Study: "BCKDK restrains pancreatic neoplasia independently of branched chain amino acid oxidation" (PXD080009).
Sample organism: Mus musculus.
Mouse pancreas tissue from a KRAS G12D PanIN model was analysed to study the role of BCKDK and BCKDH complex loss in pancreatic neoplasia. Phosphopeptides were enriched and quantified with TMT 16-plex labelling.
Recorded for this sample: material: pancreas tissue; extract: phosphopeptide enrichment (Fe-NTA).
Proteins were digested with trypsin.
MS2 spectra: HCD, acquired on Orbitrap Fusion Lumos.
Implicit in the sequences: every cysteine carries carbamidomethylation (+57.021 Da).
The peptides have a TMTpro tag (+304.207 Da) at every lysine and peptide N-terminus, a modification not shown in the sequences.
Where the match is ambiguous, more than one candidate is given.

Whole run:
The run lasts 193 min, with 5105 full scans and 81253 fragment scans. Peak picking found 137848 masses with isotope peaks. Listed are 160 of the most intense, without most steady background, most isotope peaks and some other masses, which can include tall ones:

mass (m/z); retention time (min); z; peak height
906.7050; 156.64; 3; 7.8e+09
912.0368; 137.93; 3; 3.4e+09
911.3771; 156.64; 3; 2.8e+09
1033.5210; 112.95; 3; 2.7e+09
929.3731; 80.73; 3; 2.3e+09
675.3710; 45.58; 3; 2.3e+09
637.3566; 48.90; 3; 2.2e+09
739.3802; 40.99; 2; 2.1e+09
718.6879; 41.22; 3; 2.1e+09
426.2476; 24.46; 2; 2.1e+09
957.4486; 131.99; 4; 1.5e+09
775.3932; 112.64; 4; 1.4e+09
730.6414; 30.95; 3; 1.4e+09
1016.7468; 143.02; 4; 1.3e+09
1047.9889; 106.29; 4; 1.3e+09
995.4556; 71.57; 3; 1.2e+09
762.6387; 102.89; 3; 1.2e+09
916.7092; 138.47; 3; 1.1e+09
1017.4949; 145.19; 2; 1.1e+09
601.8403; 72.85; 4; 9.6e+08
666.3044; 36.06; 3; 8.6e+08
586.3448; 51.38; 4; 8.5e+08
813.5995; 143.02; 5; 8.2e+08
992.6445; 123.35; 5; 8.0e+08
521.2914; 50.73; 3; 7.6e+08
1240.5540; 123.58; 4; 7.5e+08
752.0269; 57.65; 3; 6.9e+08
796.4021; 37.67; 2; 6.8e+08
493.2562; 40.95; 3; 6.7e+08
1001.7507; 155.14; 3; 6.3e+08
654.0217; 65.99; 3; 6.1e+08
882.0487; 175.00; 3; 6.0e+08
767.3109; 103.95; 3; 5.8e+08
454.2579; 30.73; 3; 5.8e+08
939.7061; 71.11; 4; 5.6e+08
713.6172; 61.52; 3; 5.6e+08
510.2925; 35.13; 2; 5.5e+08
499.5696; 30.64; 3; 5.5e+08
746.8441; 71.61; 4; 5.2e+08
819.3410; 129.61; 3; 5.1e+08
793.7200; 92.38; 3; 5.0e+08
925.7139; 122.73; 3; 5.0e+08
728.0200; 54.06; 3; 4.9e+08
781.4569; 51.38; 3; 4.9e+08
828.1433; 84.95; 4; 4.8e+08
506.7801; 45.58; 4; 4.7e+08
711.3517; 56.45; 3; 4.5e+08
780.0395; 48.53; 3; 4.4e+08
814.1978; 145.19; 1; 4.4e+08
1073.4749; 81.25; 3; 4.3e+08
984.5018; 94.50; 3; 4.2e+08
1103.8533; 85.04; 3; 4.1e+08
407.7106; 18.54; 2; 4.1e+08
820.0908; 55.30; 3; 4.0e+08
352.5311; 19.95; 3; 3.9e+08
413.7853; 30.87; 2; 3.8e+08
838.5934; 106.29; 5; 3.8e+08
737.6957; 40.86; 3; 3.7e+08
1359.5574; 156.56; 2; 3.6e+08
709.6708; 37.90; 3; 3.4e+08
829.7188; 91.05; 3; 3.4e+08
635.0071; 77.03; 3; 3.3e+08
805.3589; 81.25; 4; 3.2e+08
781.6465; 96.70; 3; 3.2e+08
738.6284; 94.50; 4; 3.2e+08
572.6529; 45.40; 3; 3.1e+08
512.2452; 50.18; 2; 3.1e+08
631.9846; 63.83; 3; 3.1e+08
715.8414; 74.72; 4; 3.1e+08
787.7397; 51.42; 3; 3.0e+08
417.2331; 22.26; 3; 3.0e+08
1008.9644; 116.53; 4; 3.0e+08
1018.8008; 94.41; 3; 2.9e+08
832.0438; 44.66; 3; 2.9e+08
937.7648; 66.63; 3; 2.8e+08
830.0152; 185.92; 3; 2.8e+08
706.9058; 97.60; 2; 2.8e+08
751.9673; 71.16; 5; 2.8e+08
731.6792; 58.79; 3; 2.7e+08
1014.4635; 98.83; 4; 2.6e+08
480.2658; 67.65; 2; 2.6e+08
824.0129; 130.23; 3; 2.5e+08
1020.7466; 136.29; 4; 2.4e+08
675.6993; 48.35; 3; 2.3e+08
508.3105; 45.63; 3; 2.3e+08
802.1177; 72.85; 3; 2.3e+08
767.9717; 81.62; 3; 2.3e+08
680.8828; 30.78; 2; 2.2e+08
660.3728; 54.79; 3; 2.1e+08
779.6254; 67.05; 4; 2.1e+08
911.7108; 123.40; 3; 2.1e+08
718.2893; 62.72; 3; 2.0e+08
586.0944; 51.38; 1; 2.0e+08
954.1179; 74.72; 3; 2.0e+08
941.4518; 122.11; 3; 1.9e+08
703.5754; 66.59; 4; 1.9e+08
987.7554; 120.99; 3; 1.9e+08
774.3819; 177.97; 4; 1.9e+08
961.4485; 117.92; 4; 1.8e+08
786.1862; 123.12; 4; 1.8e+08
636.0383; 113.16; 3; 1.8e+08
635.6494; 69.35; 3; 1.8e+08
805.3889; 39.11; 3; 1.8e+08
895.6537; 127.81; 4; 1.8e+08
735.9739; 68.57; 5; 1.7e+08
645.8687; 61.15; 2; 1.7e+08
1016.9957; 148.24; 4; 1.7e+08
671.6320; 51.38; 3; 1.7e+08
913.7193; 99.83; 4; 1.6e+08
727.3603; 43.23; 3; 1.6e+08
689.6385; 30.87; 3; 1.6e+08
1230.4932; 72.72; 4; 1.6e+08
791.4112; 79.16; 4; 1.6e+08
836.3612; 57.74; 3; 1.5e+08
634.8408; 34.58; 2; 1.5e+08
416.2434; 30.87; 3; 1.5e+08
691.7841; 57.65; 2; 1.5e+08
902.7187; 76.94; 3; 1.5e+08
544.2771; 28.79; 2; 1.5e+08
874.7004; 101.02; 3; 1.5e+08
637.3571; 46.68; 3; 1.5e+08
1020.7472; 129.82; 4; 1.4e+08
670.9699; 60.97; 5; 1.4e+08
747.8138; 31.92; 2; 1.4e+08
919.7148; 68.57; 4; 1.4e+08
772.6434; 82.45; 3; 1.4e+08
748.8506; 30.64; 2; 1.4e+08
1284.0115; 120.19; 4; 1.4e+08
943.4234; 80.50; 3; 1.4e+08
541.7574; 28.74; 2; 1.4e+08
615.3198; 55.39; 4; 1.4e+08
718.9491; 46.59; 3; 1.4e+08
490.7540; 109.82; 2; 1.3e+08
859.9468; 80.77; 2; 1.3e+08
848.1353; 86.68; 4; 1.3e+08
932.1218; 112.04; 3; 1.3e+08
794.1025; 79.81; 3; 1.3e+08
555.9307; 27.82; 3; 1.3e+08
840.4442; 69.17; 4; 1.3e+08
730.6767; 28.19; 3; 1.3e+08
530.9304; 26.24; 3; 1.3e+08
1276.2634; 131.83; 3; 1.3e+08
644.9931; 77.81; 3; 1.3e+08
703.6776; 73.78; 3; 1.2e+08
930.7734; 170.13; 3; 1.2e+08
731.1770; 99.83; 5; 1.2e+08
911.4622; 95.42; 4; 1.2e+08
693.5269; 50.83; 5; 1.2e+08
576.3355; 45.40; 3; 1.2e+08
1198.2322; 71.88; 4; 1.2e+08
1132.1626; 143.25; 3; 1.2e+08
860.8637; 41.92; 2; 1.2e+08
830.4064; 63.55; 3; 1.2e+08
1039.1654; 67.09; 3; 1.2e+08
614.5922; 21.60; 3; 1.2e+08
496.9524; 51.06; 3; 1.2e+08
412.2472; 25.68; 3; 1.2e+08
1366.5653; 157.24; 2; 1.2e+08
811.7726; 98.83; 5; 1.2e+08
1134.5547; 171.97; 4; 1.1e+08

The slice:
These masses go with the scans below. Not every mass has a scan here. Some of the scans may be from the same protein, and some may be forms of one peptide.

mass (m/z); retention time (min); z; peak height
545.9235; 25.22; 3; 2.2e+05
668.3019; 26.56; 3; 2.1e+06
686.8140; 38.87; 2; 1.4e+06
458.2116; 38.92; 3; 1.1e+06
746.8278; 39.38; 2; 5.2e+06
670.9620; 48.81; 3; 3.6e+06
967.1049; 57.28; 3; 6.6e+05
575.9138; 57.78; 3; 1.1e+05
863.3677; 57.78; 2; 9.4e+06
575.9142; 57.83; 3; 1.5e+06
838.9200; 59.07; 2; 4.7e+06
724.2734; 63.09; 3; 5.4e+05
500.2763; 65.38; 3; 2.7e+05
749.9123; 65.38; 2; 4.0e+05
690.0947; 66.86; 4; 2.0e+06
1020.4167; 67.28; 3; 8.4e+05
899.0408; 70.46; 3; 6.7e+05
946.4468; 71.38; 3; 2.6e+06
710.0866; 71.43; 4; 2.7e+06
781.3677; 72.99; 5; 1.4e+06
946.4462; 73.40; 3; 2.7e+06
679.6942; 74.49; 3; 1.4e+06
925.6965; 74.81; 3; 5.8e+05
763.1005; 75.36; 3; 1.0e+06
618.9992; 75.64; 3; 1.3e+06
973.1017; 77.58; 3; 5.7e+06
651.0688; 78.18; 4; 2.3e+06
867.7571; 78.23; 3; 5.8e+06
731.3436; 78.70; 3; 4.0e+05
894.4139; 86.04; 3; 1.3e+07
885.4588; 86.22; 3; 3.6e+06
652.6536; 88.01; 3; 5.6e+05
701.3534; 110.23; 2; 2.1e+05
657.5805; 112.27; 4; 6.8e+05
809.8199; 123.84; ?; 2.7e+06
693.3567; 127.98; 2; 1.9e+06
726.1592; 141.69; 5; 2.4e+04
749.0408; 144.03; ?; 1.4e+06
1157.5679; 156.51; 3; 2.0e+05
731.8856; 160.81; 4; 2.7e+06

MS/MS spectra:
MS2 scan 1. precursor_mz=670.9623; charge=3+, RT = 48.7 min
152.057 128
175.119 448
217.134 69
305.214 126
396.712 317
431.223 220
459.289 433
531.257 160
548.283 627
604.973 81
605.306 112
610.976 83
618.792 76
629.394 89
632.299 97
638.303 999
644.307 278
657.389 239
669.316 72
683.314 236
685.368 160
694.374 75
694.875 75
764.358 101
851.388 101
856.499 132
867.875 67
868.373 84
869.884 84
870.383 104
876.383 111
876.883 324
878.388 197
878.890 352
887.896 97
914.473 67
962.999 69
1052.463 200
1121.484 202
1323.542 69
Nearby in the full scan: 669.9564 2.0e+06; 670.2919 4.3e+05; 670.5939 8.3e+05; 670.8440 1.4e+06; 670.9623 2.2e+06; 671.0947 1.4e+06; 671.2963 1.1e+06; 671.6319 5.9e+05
Interpretation: ERSDS[+79.9663]GGSSSEPFER (prob. 0.98)
What each peak is:
prec-H3PO4+++ 638.303
y(4) 548.283
y(1) 175.119
b(4)++ 396.712
b(11)-H3PO4++ 683.314
b(5)-H3PO4++ 431.223
y(11)-H3PO4 1121.484
y(10) 1052.463
y(4)-NH3 531.257
whole tag 305.214
y(6) 764.358
y(7) 851.388
b(10)-H3PO4++ 618.792
y(13)-H3PO4 1323.542

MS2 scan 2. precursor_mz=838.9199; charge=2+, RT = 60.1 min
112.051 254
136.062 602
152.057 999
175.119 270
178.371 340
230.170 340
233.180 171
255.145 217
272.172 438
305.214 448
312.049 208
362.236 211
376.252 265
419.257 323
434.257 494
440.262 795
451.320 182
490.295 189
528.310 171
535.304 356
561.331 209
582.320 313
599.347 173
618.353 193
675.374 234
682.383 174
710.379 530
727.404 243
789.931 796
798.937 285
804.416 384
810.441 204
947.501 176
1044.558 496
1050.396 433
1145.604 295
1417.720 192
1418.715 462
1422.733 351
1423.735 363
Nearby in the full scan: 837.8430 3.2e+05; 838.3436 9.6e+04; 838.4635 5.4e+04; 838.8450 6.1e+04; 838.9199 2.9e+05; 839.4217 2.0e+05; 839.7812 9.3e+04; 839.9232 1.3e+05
Interpretation: ETPPGGNLS[+79.9663]PAPR (prob. 0.80); else something unlisted (prob. 0.20)
What each peak is:
prec-H3PO4++ 789.931
y(4) 440.262
y(11)-H3PO4 1044.558
b(1) 434.257
whole tag 305.214
y(2) 272.172
b(2) 535.304
y(12)-H3PO4 1145.604
y(1) 175.119
y(2)-NH3 255.145
y(10)-H3PO4 947.501

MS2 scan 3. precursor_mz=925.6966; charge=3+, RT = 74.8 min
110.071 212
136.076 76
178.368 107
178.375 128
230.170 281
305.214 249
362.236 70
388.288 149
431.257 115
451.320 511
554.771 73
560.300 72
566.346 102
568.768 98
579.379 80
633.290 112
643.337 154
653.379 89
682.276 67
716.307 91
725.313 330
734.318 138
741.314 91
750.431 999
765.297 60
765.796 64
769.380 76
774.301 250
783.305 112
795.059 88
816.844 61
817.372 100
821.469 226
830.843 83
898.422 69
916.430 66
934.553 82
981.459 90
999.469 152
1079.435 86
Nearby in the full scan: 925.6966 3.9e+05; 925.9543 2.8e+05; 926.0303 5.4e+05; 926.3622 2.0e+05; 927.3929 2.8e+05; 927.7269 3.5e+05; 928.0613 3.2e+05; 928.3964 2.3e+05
Interpretation: GS[+79.9663]ET[+79.9663]GS[+79.9663]ETHES[+79.9663]DLAPSDK (prob. 0.35); else GS[+79.9663]ET[+79.9663]GS[+79.9663]ET[+79.9663]HESDLAPSDK (prob. 0.25); else GS[+79.9663]ET[+79.9663]GSET[+79.9663]HES[+79.9663]DLAPSDK (prob. 0.25); else GS[+79.9663]ETGS[+79.9663]ET[+79.9663]HES[+79.9663]DLAPSDK (prob. 0.15)
The fragments leave the site open.
What each peak is for the leading candidate:
y(4) 750.431
y(1) 451.320
whole tag 305.214
y(5) 821.469
Imm-H 110.071
b(2)-H3PO4 431.257
y(2) 566.346
b(4)-H3PO4 741.314
y(3) 653.379
y(6) 934.553
b(3)-H3PO4 560.300
b(1) 362.236

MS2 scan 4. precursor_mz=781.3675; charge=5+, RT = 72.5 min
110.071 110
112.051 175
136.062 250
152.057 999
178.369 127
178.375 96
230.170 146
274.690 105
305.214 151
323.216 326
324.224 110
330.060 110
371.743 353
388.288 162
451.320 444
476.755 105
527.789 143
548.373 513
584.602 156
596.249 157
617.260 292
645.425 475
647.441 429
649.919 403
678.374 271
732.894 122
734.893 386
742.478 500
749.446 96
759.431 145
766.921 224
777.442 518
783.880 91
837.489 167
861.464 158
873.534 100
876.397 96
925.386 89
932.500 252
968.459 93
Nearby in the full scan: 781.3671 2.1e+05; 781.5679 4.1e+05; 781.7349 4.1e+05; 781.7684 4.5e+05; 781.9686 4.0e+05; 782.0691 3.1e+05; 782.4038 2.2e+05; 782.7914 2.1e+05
Interpretation: QRGS[+79.9663]ETGS[+79.9663]ETHES[+79.9663]DLAPSDKEAPPPK (prob. 0.10); else QRGS[+79.9663]ETGSET[+79.9663]HES[+79.9663]DLAPSDKEAPPPK (prob. 0.05); else QRGS[+79.9663]ETGS[+79.9663]ET[+79.9663]HESDLAPSDKEAPPPK (prob. 0.05); else QRGSETGS[+79.9663]ET[+79.9663]HES[+79.9663]DLAPSDKEAPPPK (prob. 0.05); else something unlisted (prob. 0.75)
The fragments leave the site open.
What each peak is for the leading candidate:
y(2) 548.373
y(4) 742.478
y(3) 645.425
y(1) 451.320
y(4)++ 371.743
y(3)++ 323.216
int(PSDKEA) 932.500
y(10)++ 837.489
int(PSDKE) 861.464
whole tag 305.214
Imm-H 110.071
y(2)++ 274.690

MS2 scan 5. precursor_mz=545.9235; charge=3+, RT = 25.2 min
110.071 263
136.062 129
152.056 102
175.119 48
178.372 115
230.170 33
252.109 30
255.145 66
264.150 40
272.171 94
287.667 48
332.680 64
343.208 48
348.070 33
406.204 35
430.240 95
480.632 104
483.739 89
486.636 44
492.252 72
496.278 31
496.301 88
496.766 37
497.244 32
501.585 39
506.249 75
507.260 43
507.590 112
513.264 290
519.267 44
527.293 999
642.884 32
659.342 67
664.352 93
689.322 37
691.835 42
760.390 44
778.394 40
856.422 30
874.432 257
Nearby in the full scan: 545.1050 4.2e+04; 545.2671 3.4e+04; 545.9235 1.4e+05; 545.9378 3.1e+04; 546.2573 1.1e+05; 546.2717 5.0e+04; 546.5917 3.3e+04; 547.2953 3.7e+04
Interpretation: GGGS[+79.9663]GGTNHPSAPR (prob. 0.98)
What each peak is:
y(5) 527.293
prec-H3PO4+++ 513.264
Imm-H 110.071
b(8)-H3PO4 874.432
y(4) 430.240
y(2) 272.171
y(6) 664.352
b(9)-H3PO4++ 506.249
b(6)-H3PO4 659.342
y(2)-NH3 255.145
y(6)++ 332.680
y(3) 343.208
y(1) 175.119
b(7)-H3PO4 760.390
y(5)++ 264.150
y(7) 778.394
y(10)++ 497.244
int(NH) 252.109

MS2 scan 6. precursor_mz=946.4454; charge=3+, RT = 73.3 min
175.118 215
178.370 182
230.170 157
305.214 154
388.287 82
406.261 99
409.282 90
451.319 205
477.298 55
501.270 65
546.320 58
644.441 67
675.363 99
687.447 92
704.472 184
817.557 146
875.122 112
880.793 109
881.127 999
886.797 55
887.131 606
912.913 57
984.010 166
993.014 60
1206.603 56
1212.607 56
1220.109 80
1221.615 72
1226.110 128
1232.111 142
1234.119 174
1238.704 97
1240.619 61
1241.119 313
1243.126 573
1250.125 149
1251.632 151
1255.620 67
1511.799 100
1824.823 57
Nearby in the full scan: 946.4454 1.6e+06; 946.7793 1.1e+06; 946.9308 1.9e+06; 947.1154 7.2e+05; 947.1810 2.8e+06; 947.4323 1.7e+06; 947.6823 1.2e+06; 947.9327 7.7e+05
Interpretation: TAS[+79.9663]ETRS[+79.9663]EGSEYEEIPKR (prob. 0.60); else TAS[+79.9663]ET[+79.9663]RSEGSEYEEIPKR (prob. 0.30)
The fragments leave the site open.
What each peak is for the leading candidate:
y(1) 175.118
y(3) 704.472
y(14)-H3PO4++ 984.010
whole tag 305.214
y(4) 817.557
y(10) 1511.799
b(4)-H3PO4 675.363
b(1) 406.261
y(7) 1238.704
y(3)-NH3 687.447
y(4)++ 409.282
b(3)-H3PO4 546.320
b(2) 477.298

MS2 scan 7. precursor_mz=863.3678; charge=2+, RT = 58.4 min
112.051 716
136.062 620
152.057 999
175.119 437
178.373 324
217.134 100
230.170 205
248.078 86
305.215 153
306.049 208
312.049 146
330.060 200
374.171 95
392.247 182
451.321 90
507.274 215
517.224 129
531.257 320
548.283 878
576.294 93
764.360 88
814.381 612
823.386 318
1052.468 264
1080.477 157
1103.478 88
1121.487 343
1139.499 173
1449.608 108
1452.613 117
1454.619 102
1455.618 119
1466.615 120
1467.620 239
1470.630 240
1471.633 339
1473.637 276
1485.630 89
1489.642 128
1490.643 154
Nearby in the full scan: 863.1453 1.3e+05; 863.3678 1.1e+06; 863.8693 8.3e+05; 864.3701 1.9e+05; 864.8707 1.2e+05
Relative to scan 1, this peptide measures about 285.14 Da lighter. Shared peaks include scan 1's y(1), y(4), y(6) and y(10).
Interpretation: SDS[+79.9663]GGSSSEPFER (prob. 0.98)
What each peak is:
y(4) 548.283
prec-H3PO4++ 814.381
y(1) 175.119
y(11)-H3PO4 1121.487
y(4)-NH3 531.257
y(10) 1052.468
b(2) 507.274
b(1) 392.247
b(9)-H3PO4 1080.477
whole tag 305.215
y(6)-NH3++ 374.171
b(3)-H3PO4 576.294
y(6) 764.360

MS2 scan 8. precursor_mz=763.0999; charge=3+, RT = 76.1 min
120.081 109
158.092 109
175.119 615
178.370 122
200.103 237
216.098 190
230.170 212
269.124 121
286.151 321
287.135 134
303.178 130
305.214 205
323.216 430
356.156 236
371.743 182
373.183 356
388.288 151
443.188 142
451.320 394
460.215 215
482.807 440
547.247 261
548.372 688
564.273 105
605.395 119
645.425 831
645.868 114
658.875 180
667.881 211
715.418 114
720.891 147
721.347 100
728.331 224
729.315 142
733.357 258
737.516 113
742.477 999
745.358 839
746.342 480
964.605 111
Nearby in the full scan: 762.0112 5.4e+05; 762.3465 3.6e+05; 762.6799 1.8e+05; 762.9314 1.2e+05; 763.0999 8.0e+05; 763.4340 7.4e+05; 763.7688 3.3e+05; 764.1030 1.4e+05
Interpretation: KGTS[+79.9663]PGSELPPPK (prob. 0.90); else KGT[+79.9663]SPGSELPPPK (prob. 0.10)
The fragments leave the site open.
What each peak is for the leading candidate:
y(4) 742.477
y(3) 645.425
y(2) 548.372
b(4)-H3PO4++ 482.807
y(3)++ 323.216
y(1) 451.320
b(8)-H3PO4++ 667.881
whole tag 305.214
y(4)++ 371.743
b(1) 737.516
b(4)-H3PO4 964.605

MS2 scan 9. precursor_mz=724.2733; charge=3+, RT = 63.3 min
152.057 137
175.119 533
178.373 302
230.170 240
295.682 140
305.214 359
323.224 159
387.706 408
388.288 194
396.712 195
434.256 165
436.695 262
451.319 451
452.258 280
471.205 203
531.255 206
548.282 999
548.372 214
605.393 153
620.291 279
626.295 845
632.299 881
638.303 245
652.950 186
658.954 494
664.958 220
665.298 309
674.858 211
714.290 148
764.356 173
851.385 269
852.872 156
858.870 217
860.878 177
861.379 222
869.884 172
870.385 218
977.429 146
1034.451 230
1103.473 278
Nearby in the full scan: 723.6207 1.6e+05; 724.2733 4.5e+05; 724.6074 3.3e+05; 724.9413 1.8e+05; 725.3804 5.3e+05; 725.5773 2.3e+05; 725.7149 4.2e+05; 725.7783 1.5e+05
Relative to scan 1, the neutral mass is about 159.93 Da heavier. Shared peaks include that scan's y(1), y(4), y(6) and y(7).
Interpretation: ERS[+79.9663]DS[+79.9663]GGS[+79.9663]SSEPFER (prob. 0.90); else ERS[+79.9663]DS[+79.9663]GGSS[+79.9663]SEPFER (prob. 0.10)
The fragments leave the site open.
What each peak is for the leading candidate:
y(4) 548.282
y(1) 175.119
b(4)-H3PO4++ 387.706
whole tag 305.214
y(7) 851.385
b(4)++ 436.695
y(10)-H3PO4 1034.451
y(4)-NH3 531.255
b(5)-H3PO4++ 471.205
y(6) 764.356
b(1) 434.256
y(9)-H3PO4 977.429
b(2)++ 295.682

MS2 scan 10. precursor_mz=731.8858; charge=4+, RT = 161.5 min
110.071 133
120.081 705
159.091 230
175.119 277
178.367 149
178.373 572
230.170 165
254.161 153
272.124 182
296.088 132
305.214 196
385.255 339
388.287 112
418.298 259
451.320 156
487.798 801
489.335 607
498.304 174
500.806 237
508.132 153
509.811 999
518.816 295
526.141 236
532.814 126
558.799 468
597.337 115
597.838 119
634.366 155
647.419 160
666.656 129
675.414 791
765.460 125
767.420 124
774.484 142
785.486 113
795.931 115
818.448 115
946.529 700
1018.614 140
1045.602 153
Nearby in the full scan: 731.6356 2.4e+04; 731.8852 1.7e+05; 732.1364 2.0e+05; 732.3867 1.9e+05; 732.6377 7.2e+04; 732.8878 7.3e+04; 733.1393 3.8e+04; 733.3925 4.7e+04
Interpretation: LAWVGDVFTTTPTDPRPLTS[+79.9663]PLR (prob. 0.85); else LAWVGDVFTTTPTDPRPLT[+79.9663]SPLR (prob. 0.10)
The fragments leave the site open.
What each peak is for the leading candidate:
y(9)-H3PO4++ 509.811
b(3) 675.414
Imm-F 120.081
b(6) 946.529
b(2) 489.335
y(9)++ 558.799
y(3) 385.255
y(1) 175.119
b(1) 418.298
Imm-W 159.091
whole tag 305.214
int(VGD) 272.124
a(3) 647.419
int(PR) 254.161
b(7) 1045.602
b(4) 774.484
y(9)-H3PO4 1018.614
y(7)-H3PO4 765.460
y(14)-H3PO4++ 767.420

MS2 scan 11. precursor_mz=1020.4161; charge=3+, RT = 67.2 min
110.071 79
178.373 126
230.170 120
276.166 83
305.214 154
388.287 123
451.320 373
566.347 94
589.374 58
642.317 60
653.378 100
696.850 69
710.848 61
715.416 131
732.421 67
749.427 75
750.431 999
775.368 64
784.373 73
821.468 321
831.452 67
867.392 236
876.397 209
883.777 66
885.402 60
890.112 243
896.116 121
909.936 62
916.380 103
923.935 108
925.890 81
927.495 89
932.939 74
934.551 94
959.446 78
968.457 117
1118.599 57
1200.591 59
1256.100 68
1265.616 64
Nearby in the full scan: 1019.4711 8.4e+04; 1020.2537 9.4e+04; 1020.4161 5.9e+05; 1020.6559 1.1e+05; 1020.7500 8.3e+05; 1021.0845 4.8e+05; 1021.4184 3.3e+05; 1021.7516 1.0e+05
Interpretation: QRGS[+79.9663]ET[+79.9663]GS[+79.9663]ETHES[+79.9663]DLAPSDK (prob. 0.35); else QRGS[+79.9663]ETGS[+79.9663]ET[+79.9663]HES[+79.9663]DLAPSDK (prob. 0.30); else QRGS[+79.9663]ET[+79.9663]GSET[+79.9663]HES[+79.9663]DLAPSDK (prob. 0.15); else something unlisted (prob. 0.20)
The fragments leave the site open.
What each peak is for the leading candidate:
y(4) 750.431
y(1) 451.320
y(5) 821.468
whole tag 305.214
b(4)-H3PO4 715.416
y(3) 653.378
y(6) 934.551
y(2) 566.347
Imm-H 110.071
y(4)-H2O 732.421
b(2) 589.374
y(8)-H3PO4 1118.599

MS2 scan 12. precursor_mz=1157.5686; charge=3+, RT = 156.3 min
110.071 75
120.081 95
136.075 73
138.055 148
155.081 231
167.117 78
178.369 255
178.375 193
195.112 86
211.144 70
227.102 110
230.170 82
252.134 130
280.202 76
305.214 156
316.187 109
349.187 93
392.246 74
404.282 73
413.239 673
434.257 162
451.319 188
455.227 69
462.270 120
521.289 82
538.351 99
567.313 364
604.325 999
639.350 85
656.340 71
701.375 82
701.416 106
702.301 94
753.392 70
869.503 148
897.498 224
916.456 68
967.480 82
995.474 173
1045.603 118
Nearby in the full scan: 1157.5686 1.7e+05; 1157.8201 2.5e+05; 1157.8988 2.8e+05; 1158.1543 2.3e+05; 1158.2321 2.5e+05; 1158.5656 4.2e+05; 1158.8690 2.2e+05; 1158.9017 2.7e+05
Interpretation: SET[+79.9663]PPVPPPPPYLANYPGFPENGTPGPPIS (prob. 0.90)
What each peak is:
b(3)-H3PO4 604.325
y(4) 413.239
y(6) 567.313
int(PG) 155.081
b(6)-H3PO4 897.498
b(6) 995.474
whole tag 305.214
int(PGP) 252.134
int(PGPPI) 462.270
int(PE) 227.102
y(3) 316.187
Imm-F 120.081
b(3) 702.301
int(PGPP) 349.187
int(PP) 195.112
int(PPPYLA) 639.350
b(2) 521.289
a(6) 967.480
b(4)-H3PO4 701.375
int(PP-CO) 167.117
b(1) 392.246
Imm-Y 136.075
int(PPYLAN) 656.340
int(PI) 211.144
int(PPPY) 455.227

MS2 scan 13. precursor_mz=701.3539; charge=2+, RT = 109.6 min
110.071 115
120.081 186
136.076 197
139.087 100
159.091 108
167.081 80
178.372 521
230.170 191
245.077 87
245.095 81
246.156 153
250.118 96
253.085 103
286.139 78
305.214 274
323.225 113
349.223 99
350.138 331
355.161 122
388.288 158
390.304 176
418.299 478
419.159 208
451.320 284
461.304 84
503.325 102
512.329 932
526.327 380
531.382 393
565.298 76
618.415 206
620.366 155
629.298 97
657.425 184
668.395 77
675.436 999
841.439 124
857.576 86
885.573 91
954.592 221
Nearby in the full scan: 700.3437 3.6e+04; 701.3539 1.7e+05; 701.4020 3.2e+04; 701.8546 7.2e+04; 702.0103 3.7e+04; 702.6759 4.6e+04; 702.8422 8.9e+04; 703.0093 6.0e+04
Interpretation: LISGPLS[+79.9663]PM[+15.9949]S (prob. 0.98)
What each peak is:
b(4) 675.436
b(1) 418.299
b(2) 531.382
y(3) 350.138
whole tag 305.214
b(7)-H3PO4 954.592
y(4)-H3PO4 419.159
b(3) 618.415
b(4)-H2O 657.425
a(1) 390.304
y(2) 253.085
y(6)-H3PO4 629.298
b(6) 885.573
a(6) 857.576
int(PM[+15.9949]) 245.095
y(3)-CH4SO 286.139

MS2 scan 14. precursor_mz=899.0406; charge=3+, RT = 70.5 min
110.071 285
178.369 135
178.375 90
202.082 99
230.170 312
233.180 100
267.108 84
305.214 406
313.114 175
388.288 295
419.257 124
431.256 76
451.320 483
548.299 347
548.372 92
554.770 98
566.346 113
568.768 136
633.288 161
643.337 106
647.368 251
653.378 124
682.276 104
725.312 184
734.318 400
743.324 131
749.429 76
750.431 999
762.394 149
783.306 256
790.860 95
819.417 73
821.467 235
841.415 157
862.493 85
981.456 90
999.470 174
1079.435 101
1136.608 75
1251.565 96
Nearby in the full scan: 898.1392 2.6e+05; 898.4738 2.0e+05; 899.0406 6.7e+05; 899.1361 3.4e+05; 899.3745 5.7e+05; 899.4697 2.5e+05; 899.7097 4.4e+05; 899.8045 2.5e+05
Interpretation: GS[+79.9663]ETGS[+79.9663]ET[+79.9663]HESDLAPSDK (prob. 0.30); else GS[+79.9663]ET[+79.9663]GSET[+79.9663]HESDLAPSDK (prob. 0.25); else GS[+79.9663]ET[+79.9663]GS[+79.9663]ETHESDLAPSDK (prob. 0.20); else something unlisted (prob. 0.25)
The fragments leave the site open.
What each peak is for the leading candidate:
y(4) 750.431
y(1) 451.320
whole tag 305.214
Imm-H 110.071
y(5) 821.467
y(3) 653.378
y(2) 566.346
b(2)-H3PO4 431.256
y(8) 1136.608

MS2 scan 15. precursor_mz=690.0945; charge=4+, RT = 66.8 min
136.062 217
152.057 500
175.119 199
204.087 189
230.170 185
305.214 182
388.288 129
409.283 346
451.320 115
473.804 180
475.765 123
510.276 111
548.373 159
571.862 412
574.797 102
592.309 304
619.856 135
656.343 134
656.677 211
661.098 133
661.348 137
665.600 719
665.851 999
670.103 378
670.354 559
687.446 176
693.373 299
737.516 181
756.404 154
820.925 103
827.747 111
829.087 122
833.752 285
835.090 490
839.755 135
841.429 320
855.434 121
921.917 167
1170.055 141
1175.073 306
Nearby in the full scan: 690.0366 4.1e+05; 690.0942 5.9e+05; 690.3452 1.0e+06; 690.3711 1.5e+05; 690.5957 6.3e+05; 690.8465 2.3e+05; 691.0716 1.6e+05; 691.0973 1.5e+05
Interpretation: TASETRS[+79.9663]EGSEYEEIPKR (prob. 0.85); else something unlisted (prob. 0.15)
What each peak is:
prec-H3PO4++++ isotope 665.851
prec-H3PO4++++ 665.600
y(4)++ 409.283
b(4) 693.373
y(1) 175.119
whole tag 305.214
y(5)++ 473.804
y(3)-NH3 687.446
b(14)-H3PO4++ 921.917
y(10)++ 756.404
y(7)++ 619.856
b(6)++ 475.765
y(12)-H3PO4++ 855.434
b(7)-H3PO4++ 510.276
y(11)++ 820.925
b(8)-H3PO4++ 574.797

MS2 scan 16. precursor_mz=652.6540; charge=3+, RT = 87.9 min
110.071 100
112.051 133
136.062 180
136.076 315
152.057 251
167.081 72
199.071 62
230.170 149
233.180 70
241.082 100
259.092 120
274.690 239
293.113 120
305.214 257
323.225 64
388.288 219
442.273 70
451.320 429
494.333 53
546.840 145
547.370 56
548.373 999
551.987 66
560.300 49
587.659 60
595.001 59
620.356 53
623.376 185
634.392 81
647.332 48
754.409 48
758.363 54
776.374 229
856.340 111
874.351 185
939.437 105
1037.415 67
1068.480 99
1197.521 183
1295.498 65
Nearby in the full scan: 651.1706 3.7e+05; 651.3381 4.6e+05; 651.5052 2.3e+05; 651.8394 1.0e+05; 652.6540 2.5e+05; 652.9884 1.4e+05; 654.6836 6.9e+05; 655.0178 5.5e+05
Interpretation: S[+79.9663]EGSEYEEIPK (prob. 0.50); else S[+79.9663]EGSEYEELPK (prob. 0.50)
Mass alone cannot separate the I and L versions.
What each peak is for the leading candidate:
y(2) 548.373
y(1) 451.320
Imm-Y 136.076
whole tag 305.214
y(2)++ 274.690
b(5)-H3PO4 776.374
b(5) 874.351
b(8)-H3PO4 1197.521
int(EE) 259.092
int(EY) 293.113
b(5)-H2O 856.340
b(6)-H3PO4 939.437
int(EE-H2O) 241.082
b(7)-H3PO4 1068.480
b(6) 1037.415
b(8) 1295.498
b(3)-H3PO4 560.300
b(4)-H3PO4 647.332

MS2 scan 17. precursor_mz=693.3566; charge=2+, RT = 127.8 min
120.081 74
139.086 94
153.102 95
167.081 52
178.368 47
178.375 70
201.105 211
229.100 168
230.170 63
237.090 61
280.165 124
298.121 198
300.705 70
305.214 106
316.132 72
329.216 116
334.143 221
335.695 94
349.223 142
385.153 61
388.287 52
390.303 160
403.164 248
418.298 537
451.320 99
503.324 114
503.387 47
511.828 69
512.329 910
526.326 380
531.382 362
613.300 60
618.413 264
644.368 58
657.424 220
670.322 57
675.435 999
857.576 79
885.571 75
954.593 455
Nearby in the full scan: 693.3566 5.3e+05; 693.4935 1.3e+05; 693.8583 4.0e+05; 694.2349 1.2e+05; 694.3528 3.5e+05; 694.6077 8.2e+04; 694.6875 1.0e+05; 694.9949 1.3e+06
Relative to scan 13, the neutral mass is about 15.99 Da lighter. Recurring here: that scan's b(1), b(2), b(3), b(4) and b(6). Moved by the same mass: scan 13's y(2) to 237.090, y(3) to 334.143.
Interpretation: LISGPLS[+79.9663]PMS (prob. 0.99)
What each peak is:
b(4) 675.435
b(1) 418.298
b(7)-H3PO4 954.593
b(2) 531.382
b(3) 618.413
y(4)-H3PO4 403.164
y(3) 334.143
b(4)-H2O 657.424
int(PM-CO) 201.105
int(PM) 229.100
a(1) 390.303
whole tag 305.214
a(6) 857.576
b(6) 885.571
y(3)-H2O 316.132
y(2) 237.090
y(6)-H3PO4 613.300
prec-H3PO4++ 644.368
y(7)-H3PO4 670.322
a(2) 503.387

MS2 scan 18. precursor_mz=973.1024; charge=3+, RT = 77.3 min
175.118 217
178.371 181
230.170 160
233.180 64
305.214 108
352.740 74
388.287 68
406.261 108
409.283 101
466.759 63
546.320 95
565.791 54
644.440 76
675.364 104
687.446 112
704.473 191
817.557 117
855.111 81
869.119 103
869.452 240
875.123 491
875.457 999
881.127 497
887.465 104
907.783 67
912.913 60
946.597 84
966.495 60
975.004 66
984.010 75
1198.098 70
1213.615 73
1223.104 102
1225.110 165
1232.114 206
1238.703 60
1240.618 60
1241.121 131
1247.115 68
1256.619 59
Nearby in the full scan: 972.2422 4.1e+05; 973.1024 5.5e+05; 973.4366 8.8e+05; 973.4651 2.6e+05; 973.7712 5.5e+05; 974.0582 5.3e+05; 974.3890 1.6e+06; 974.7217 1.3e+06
Interpretation: TAS[+79.9663]ETRS[+79.9663]EGS[+79.9663]EYEEIPKR (prob. 0.65); else TAS[+79.9663]ET[+79.9663]RS[+79.9663]EGSEYEEIPKR (prob. 0.10); else TAS[+79.9663]ET[+79.9663]RSEGS[+79.9663]EYEEIPKR (prob. 0.05); else TASET[+79.9663]RS[+79.9663]EGS[+79.9663]EYEEIPKR (prob. 0.05)
The fragments leave the site open.
What each peak is for the leading candidate:
y(1) 175.118
y(3) 704.473
y(4) 817.557
y(3)-NH3 687.446
whole tag 305.214
b(1) 406.261
b(4)-H3PO4 675.364
y(4)++ 409.283
b(3)-H3PO4 546.320
y(5) 946.597
y(3)++ 352.740
b(6)-H3PO4++ 466.759
y(7) 1238.703

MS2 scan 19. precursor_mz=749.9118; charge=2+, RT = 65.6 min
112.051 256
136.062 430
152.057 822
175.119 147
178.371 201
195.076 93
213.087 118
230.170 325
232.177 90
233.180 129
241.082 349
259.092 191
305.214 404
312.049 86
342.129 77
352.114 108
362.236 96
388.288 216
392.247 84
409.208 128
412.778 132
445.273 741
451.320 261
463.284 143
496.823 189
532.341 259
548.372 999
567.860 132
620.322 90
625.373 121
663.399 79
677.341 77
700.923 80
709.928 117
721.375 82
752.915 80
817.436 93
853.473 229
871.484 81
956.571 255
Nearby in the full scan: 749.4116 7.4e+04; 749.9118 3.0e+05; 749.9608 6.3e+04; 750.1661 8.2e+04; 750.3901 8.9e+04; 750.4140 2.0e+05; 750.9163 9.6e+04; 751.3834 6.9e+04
Interpretation: GT[+79.9663]PPVDPK (prob. 0.99)
What each peak is:
y(2) 548.372
b(2)-H3PO4 445.273
whole tag 305.214
y(1) 451.320
y(6) 956.571
b(6)-H3PO4 853.473
int(PPVD) 409.208
b(1) 362.236
prec-H3PO4++ 700.923
y(3) 663.399

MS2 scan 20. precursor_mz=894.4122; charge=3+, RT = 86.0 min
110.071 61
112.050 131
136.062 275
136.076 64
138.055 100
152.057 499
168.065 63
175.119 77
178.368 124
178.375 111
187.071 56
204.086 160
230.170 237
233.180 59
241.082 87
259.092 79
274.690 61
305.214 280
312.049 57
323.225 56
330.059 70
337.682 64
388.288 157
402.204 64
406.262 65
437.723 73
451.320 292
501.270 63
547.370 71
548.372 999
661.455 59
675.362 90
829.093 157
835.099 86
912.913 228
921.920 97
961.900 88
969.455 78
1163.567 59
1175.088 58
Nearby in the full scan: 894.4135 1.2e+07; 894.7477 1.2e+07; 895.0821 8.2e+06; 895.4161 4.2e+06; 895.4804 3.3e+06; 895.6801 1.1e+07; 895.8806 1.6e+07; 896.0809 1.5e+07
Interpretation: TAS[+79.9663]ETRSEGS[+79.9663]EYEEIPK (prob. 0.15); else TAS[+79.9663]ETRS[+79.9663]EGSEYEEIPK (prob. 0.15); else TAS[+79.9663]ETRSEGSEY[+79.9663]EEIPK (prob. 0.15); else TASETRSEGS[+79.9663]EY[+79.9663]EEIPK (prob. 0.10); else something unlisted (prob. 0.45)
The fragments leave the site open.
What each peak is for the leading candidate:
y(2) 548.372
y(1) 451.320
whole tag 305.214
b(4)-H3PO4 675.362
b(14)-H3PO4++ 961.900
b(1) 406.262
Imm-Y 136.076
y(2)++ 274.690
y(3) 661.455

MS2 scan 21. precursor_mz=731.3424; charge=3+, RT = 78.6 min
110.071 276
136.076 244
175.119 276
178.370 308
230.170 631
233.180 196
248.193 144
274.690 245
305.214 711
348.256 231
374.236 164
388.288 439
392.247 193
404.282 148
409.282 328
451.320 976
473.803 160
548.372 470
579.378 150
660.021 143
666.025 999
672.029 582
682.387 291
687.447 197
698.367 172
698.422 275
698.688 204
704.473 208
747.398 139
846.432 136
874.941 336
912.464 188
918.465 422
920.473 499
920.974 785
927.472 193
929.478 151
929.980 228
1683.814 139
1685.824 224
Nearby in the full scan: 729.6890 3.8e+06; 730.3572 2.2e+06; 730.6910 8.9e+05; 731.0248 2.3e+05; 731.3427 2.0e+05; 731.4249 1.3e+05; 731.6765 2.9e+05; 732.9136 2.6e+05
Interpretation: S[+79.9663]EGS[+79.9663]EYEEIPKR (prob. 0.40); else SEGS[+79.9663]EY[+79.9663]EEIPKR (prob. 0.20); else SEGS[+79.9663]EY[+79.9663]EELPKR (prob. 0.20); else S[+79.9663]EGSEY[+79.9663]EEIPKR (prob. 0.05)
What each peak is for the leading candidate:
whole tag 305.214
y(4)++ 409.282
y(1) 175.119
Imm-Y 136.076
y(3) 704.473
prec-H3PO4+++ 698.688
y(3)-NH3 687.447
y(5)++ 473.803
y(10)-H3PO4++ 747.398

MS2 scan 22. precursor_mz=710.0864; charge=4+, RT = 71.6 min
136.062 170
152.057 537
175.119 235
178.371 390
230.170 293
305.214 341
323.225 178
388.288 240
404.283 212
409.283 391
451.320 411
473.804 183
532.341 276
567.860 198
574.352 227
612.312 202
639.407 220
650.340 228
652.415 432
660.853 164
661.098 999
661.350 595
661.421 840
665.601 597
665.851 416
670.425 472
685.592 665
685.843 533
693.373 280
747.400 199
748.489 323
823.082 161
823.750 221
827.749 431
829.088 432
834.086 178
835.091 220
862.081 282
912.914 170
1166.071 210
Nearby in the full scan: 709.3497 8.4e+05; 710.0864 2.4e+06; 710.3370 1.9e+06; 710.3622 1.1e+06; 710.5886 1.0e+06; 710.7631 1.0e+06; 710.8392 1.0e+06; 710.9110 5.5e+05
Interpretation: TASETRS[+79.9663]EGS[+79.9663]EYEEIPKR (prob. 0.30); else TASET[+79.9663]RSEGS[+79.9663]EYEEIPKR (prob. 0.20); else TASETRSEGS[+79.9663]EY[+79.9663]EEIPKR (prob. 0.20); else something unlisted (prob. 0.30)
The fragments leave the site open.
What each peak is for the leading candidate:
prec-H3PO4++++ 685.592
prec-H3PO4++++ isotope 685.843
y(4)++ 409.283
whole tag 305.214
b(4) 693.373
y(1) 175.119
y(10)-H3PO4++ 747.400
y(5)++ 473.804

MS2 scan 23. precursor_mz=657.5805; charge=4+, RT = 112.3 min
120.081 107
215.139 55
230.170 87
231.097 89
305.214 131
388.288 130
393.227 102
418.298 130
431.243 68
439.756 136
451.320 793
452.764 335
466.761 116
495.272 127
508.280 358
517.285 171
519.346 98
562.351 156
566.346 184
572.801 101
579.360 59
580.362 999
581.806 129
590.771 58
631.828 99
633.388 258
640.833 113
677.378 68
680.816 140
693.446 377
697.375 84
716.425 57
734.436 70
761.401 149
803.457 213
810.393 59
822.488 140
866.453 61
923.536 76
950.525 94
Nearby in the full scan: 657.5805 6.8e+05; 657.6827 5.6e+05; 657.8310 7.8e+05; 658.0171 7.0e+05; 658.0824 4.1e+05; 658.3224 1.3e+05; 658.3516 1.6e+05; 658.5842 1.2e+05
Interpretation: FS[+79.9663]REEFPTLQAAGDQDK (prob. 0.75); else FSREEFPT[+79.9663]LQAAGDQDK (prob. 0.15)
The fragments leave the site open.
What each peak is for the leading candidate:
y(1) 451.320
y(2) 566.346
b(10)-H3PO4++ 761.401
b(8)-H2O++ 680.816
whole tag 305.214
b(8)-H3PO4++ 640.833
Imm-F 120.081
b(9)-H3PO4++ 697.375
y(3)-NH3 677.378
y(5) 866.453
b(10)++ 810.393
b(6)++ 590.771

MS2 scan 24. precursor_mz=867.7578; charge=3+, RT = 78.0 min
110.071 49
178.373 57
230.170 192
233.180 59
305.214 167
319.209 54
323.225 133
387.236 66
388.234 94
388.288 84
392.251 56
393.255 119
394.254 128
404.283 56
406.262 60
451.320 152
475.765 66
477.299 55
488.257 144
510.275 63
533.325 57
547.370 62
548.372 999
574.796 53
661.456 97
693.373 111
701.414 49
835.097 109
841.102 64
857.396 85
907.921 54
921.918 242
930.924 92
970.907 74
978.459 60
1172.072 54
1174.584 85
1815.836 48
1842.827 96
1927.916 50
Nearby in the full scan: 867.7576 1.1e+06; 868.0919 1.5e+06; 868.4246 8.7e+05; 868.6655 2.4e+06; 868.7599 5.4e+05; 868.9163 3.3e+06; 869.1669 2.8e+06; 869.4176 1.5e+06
Interpretation: TASETRS[+79.9663]EGSEYEEIPK (prob. 0.95)
What each peak is:
y(2) 548.372
b(14)-H3PO4++ 921.918
whole tag 305.214
y(1) 451.320
b(4) 693.373
prec-H3PO4+++ 835.097
y(3) 661.456
b(14)-H3PO4 1842.827
b(13)-H3PO4++ 857.396
b(14)++ 970.907
b(6)++ 475.765
y(4)-NH3++ 387.236
b(7)-H3PO4++ 510.275
b(1) 406.262
b(15)-H3PO4++ 978.459
b(2) 477.299
b(8)-H3PO4++ 574.796

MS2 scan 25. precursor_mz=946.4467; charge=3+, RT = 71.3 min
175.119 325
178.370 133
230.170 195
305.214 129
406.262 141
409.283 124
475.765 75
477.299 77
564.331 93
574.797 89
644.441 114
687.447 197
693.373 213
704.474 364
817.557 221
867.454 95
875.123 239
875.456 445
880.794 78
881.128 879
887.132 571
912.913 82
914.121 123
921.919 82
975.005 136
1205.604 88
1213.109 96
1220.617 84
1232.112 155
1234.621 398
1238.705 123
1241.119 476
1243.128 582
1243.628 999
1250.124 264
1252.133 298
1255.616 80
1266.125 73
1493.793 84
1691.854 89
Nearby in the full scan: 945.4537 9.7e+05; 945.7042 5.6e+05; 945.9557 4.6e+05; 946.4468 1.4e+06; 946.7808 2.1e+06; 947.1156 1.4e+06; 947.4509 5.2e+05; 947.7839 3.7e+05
Relative to scan 15, this peptide measures about 79.97 Da heavier. The peaks in common include that scan's b(4), b(6)++, y(1) and y(4)++.
Interpretation: TASETRS[+79.9663]EGS[+79.9663]EYEEIPKR (prob. 0.85); else TASET[+79.9663]RSEGS[+79.9663]EYEEIPKR (prob. 0.10)
The fragments leave the site open.
What each peak is for the leading candidate:
y(3) 704.474
y(1) 175.119
y(4) 817.557
b(4) 693.373
y(3)-NH3 687.447
b(1) 406.262
whole tag 305.214
y(4)++ 409.283
y(7) 1238.705
b(3) 564.331
b(8)-H3PO4++ 574.797
b(9)-H3PO4 1205.604
y(10)-H3PO4 1493.793
b(2) 477.299
b(6)++ 475.765

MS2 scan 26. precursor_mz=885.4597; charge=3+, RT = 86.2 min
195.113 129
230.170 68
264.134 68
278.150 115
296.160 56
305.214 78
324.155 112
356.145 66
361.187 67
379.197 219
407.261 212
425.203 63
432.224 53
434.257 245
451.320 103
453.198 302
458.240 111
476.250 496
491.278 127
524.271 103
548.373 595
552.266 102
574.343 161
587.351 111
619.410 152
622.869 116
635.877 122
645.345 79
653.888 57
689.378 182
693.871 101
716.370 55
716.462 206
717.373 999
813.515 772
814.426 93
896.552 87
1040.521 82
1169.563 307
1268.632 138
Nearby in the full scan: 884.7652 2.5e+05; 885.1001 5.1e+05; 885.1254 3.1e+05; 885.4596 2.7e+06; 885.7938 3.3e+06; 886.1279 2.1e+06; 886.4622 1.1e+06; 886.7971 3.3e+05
Interpretation: EGPEPPEEVPPPTT[+79.9663]PPAPK (prob. 0.90); else EGPEPPEEVPPPT[+79.9663]TPPAPK (prob. 0.05)
The fragments leave the site open.
What each peak is for the leading candidate:
b(4) 717.373
y(5) 813.515
y(2) 548.373
b(8) 1169.563
int(EPPE) 453.198
b(1) 434.257
y(5)++ 407.261
y(4) 716.462
a(4) 689.378
y(3) 619.410
b(9) 1268.632
int(PP) 195.113
b(2) 491.278
int(PPT-H2O) 278.150
int(PEP) 324.155
y(1) 451.320
int(PPEEV) 552.266
y(10)++ 693.871
b(5) 814.426
y(6)-H3PO4 896.552
b(7) 1040.521
y(9)++ 645.345
whole tag 305.214
int(PEE) 356.145
int(PPT) 296.160

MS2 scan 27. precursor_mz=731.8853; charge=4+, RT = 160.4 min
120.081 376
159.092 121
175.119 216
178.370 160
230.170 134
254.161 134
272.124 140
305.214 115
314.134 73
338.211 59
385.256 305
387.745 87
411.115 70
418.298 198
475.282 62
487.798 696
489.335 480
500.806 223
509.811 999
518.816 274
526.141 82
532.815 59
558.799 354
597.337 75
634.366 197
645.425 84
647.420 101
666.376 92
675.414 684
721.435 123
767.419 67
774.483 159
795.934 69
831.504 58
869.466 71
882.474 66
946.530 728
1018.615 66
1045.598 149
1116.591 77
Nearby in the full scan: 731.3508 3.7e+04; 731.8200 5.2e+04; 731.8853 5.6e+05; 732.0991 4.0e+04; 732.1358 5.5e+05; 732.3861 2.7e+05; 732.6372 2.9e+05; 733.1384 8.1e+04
The same precursor as scan 10. Shared peaks include scan 10's b(2), b(3), b(4), b(6), b(7), y(1), y(3) and y(9)++.
Interpretation: LAWVGDVFTTTPTDPRPLTS[+79.9663]PLR (prob. 0.85); else LAWVGDVFTTTPTDPRPLT[+79.9663]SPLR (prob. 0.10)
The fragments leave the site open.
What each peak is for the leading candidate:
y(9)-H3PO4++ 509.811
b(6) 946.530
b(3) 675.414
b(2) 489.335
Imm-F 120.081
y(9)++ 558.799
y(3) 385.256
y(1) 175.119
b(1) 418.298
b(4) 774.483
b(7) 1045.598
int(VGD) 272.124
int(PR) 254.161
Imm-W 159.092
whole tag 305.214
a(3) 647.420
y(12)-H3PO4++ 666.376
y(9) 1116.591
int(PTD) 314.134
y(14)-H3PO4++ 767.419
y(9)-H3PO4 1018.615
b(5) 831.504

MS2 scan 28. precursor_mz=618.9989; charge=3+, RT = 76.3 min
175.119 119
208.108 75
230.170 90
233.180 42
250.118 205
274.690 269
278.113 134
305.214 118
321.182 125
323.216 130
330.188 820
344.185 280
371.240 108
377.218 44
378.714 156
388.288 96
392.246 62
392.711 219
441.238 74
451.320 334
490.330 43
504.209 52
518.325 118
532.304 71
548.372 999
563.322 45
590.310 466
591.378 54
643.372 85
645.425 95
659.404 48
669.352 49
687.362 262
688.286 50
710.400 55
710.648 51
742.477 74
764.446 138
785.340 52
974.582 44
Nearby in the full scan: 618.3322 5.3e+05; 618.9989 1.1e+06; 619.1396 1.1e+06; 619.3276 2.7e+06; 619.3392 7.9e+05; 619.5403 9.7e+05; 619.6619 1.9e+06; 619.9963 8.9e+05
Against scan 8, the neutral mass is about 432.30 Da lighter. Shared peaks include that scan's y(1), y(2), y(3), y(3)++ and y(4).
Interpretation: GTS[+79.9663]PGSELPPPK (prob. 0.55); else GTSPGS[+79.9663]ELPPPK (prob. 0.25); else GT[+79.9663]SPGSELPPPK (prob. 0.05)
The fragments leave the site open.
What each peak is for the leading candidate:
y(2) 548.372
y(1) 451.320
y(2)++ 274.690
y(3)++ 323.216
whole tag 305.214
y(3) 645.425
y(4) 742.477
b(3)-H3PO4 532.304

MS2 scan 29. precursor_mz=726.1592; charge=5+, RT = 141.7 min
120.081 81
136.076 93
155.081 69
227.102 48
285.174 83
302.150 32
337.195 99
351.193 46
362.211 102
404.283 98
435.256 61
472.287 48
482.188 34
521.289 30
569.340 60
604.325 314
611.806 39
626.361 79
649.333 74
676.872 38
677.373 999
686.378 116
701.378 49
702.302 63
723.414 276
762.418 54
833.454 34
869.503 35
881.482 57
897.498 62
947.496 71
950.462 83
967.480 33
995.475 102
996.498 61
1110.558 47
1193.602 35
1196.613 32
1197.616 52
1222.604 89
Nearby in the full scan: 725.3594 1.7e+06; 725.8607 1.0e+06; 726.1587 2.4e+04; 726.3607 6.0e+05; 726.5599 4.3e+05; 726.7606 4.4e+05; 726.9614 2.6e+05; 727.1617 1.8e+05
Compared with scan 12, the neutral mass is about 156.08 Da heavier. The peaks in common include that scan's b(2), b(3) and b(6).
Interpretation: SET[+79.9663]PPVPPPPPYLANYPGFPENGTPGPPISR (prob. 0.85); else something unlisted (prob. 0.15)
What each peak is:
b(3)-H3PO4 604.325
y(7) 723.414
b(6) 995.475
y(7)++ 362.211
Imm-Y 136.076
y(5)++ 285.174
Imm-F 120.081
y(6) 626.361
int(PPPPPY) 649.333
b(3) 702.302
b(6)-H3PO4 897.498
y(5) 569.340
y(9) 881.482
b(4)-H3PO4 701.378
y(4) 472.287
a(6) 967.480
int(PGF) 302.150
b(2) 521.289

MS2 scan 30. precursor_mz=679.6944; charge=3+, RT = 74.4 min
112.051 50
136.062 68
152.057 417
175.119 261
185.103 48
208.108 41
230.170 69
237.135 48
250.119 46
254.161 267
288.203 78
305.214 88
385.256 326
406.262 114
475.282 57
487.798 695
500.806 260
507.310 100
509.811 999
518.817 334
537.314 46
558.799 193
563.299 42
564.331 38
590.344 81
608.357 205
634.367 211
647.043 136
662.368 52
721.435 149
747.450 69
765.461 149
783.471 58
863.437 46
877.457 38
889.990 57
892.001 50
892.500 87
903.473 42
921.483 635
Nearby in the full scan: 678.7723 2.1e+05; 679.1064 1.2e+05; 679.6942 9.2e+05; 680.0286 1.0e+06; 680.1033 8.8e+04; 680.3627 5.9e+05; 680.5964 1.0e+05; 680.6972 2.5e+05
Against scan 27, this peptide measures about 887.45 Da lighter. The peaks in common include scan 27's y(1), y(3) and y(9)++.
Interpretation: TTTPTDPRPLTS[+79.9663]PLR (prob. 0.90); else TTTPTDPRPLT[+79.9663]SPLR (prob. 0.10)
The fragments leave the site open.
What each peak is for the leading candidate:
y(9)-H3PO4++ 509.811
b(6) 921.483
y(3) 385.256
int(PR) 254.161
y(1) 175.119
b(3) 608.357
y(9)++ 558.799
y(7)-H3PO4 765.461
b(1) 406.262
b(2) 507.310
whole tag 305.214
b(3)-H2O 590.344
y(2) 288.203
y(7) 863.437
b(6)-H2O 903.473

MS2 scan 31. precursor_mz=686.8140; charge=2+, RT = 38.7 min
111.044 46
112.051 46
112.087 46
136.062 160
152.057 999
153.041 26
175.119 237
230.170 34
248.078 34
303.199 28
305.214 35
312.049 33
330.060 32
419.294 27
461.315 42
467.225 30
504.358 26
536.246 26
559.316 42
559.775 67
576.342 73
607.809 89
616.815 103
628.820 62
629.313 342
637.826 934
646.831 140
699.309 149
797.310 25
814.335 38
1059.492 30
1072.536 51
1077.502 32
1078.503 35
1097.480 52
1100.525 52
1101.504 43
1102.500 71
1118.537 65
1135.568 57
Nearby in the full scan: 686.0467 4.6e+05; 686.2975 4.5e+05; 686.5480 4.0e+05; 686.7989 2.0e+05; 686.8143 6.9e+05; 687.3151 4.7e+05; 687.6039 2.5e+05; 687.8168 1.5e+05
Interpretation: RDYS[+79.9663]YER (prob. 0.99)
What each peak is:
prec-H3PO4++ 637.826
y(1) 175.119
y(5)-H3PO4 699.309
b(2) 576.342
b(6)-H3PO4 1100.525
Imm-R-NH3 112.087
b(1) 461.315
b(2)-NH3 559.316
y(6)-H3PO4 814.335
whole tag 305.214
y(3) 467.225
y(4)-H3PO4 536.246

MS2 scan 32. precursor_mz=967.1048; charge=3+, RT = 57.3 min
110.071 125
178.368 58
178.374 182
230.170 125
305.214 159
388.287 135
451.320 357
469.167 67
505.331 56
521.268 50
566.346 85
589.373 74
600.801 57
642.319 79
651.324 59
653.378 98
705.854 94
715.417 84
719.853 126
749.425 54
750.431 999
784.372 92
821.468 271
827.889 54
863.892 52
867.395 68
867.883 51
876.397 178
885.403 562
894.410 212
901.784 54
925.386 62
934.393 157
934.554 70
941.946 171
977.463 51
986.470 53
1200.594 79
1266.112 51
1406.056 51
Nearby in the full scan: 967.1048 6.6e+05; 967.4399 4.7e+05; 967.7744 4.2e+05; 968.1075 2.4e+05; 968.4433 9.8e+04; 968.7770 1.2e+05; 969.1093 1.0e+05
Interpretation: QRGS[+79.9663]ETGSETHES[+79.9663]DLAPSDK (prob. 0.25); else QRGS[+79.9663]ETGS[+79.9663]ETHESDLAPSDK (prob. 0.20); else QRGS[+79.9663]ETGSET[+79.9663]HESDLAPSDK (prob. 0.10); else QRGS[+79.9663]ET[+79.9663]GSETHESDLAPSDK (prob. 0.10); else something unlisted (prob. 0.35)
The fragments leave the site open.
What each peak is for the leading candidate:
y(4) 750.431
y(1) 451.320
y(5) 821.468
whole tag 305.214
b(14)-H3PO4++ 934.393
Imm-H 110.071
y(3) 653.378
y(2) 566.346
b(4)-H3PO4 715.417
b(2) 589.373
y(6) 934.554

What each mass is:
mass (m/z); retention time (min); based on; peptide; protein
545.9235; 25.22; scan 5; GGGS[+79.9663]GGTNHPSAPR; Prrc2a
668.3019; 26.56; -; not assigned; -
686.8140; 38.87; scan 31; RDYS[+79.9663]YER; Prrc2a
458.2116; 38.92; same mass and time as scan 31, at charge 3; RDYS[+79.9663]YER; Prrc2a
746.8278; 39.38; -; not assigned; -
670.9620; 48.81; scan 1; ERSDS[+79.9663]GGSSSEPFER; Prrc2a
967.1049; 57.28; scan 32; QRGS[+79.9663]ETGSETHES[+79.9663]DLAPSDK (only a guess); Prrc2a, if the peptide is right
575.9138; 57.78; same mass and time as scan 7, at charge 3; SDS[+79.9663]GGSSSEPFER; Prrc2a
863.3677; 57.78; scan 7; SDS[+79.9663]GGSSSEPFER; Prrc2a
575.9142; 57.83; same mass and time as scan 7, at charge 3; SDS[+79.9663]GGSSSEPFER; Prrc2a
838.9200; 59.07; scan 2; ETPPGGNLS[+79.9663]PAPR (uncertain); Prrc2a, if the peptide is right
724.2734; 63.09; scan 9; ERS[+79.9663]DS[+79.9663]GGS[+79.9663]SSEPFER (site uncertain); Prrc2a
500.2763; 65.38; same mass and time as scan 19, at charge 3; GT[+79.9663]PPVDPK; Prrc2a
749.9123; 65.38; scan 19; GT[+79.9663]PPVDPK; Prrc2a
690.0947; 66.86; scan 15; TASETRS[+79.9663]EGSEYEEIPKR; Prrc2a
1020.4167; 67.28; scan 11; QRGS[+79.9663]ET[+79.9663]GS[+79.9663]ETHES[+79.9663]DLAPSDK (only a guess); Prrc2a, if the peptide is right
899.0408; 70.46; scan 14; GS[+79.9663]ETGS[+79.9663]ET[+79.9663]HESDLAPSDK (only a guess); Prrc2a, if the peptide is right
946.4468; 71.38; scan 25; TASETRS[+79.9663]EGS[+79.9663]EYEEIPKR (site uncertain); Prrc2a
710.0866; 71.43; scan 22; TASETRS[+79.9663]EGS[+79.9663]EYEEIPKR (only a guess); Prrc2a, if the peptide is right
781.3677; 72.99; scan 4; QRGS[+79.9663]ETGS[+79.9663]ETHES[+79.9663]DLAPSDKEAPPPK (only a guess); Prrc2a, if the peptide is right
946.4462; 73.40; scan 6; TAS[+79.9663]ETRS[+79.9663]EGSEYEEIPKR (site uncertain); Prrc2a
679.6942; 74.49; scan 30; TTTPTDPRPLTS[+79.9663]PLR (site uncertain); Prrc2a
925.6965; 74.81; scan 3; GS[+79.9663]ET[+79.9663]GS[+79.9663]ETHES[+79.9663]DLAPSDK (site uncertain); Prrc2a
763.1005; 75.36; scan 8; KGTS[+79.9663]PGSELPPPK (site uncertain); Prrc2a
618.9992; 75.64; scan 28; GTS[+79.9663]PGSELPPPK (site uncertain); Prrc2a
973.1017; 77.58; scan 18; TAS[+79.9663]ETRS[+79.9663]EGS[+79.9663]EYEEIPKR (site uncertain); Prrc2a
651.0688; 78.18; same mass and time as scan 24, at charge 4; TASETRS[+79.9663]EGSEYEEIPK; Prrc2a
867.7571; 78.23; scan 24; TASETRS[+79.9663]EGSEYEEIPK; Prrc2a
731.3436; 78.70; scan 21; S[+79.9663]EGS[+79.9663]EYEEIPKR (site uncertain); Prrc2a
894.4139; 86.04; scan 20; TAS[+79.9663]ETRSEGS[+79.9663]EYEEIPK (only a guess); Prrc2a, if the peptide is right
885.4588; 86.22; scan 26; EGPEPPEEVPPPTT[+79.9663]PPAPK (site uncertain); Prrc2a
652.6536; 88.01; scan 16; S[+79.9663]EGSEYEEIPK (I or L uncertain); Prrc2a
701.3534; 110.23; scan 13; LISGPLS[+79.9663]PM[+15.9949]S; Prrc2a
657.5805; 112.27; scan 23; FS[+79.9663]REEFPTLQAAGDQDK (site uncertain); Prrc2a
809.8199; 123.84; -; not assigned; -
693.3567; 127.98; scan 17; LISGPLS[+79.9663]PMS; Prrc2a
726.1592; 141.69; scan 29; SET[+79.9663]PPVPPPPPYLANYPGFPENGTPGPPISR; Prrc2a
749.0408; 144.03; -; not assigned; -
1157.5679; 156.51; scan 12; SET[+79.9663]PPVPPPPPYLANYPGFPENGTPGPPIS; Prrc2a
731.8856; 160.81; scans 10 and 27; LAWVGDVFTTTPTDPRPLTS[+79.9663]PLR (site uncertain); Prrc2a

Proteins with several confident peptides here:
- Scans 1, 3, 5, 6, 7, 8, 9, 10, 12, 13, 15, 16, 17, 18, 19, 21, 23, 24, 25, 26, 27, 28, 29, 30 and 31: 19 peptides of Protein PRRC2A (Prrc2a, Q7TSC1). These scans cover residues 165-181, 375-387, 596-614, 757-771, 781-811, 823-853, 1009-1015, 1065-1078, 1081-1098, 1103-1120 and 1211-1220 of its 2158 residues. Scans 2, 4, 11, 14, 20, 22 and 32 may belong here too.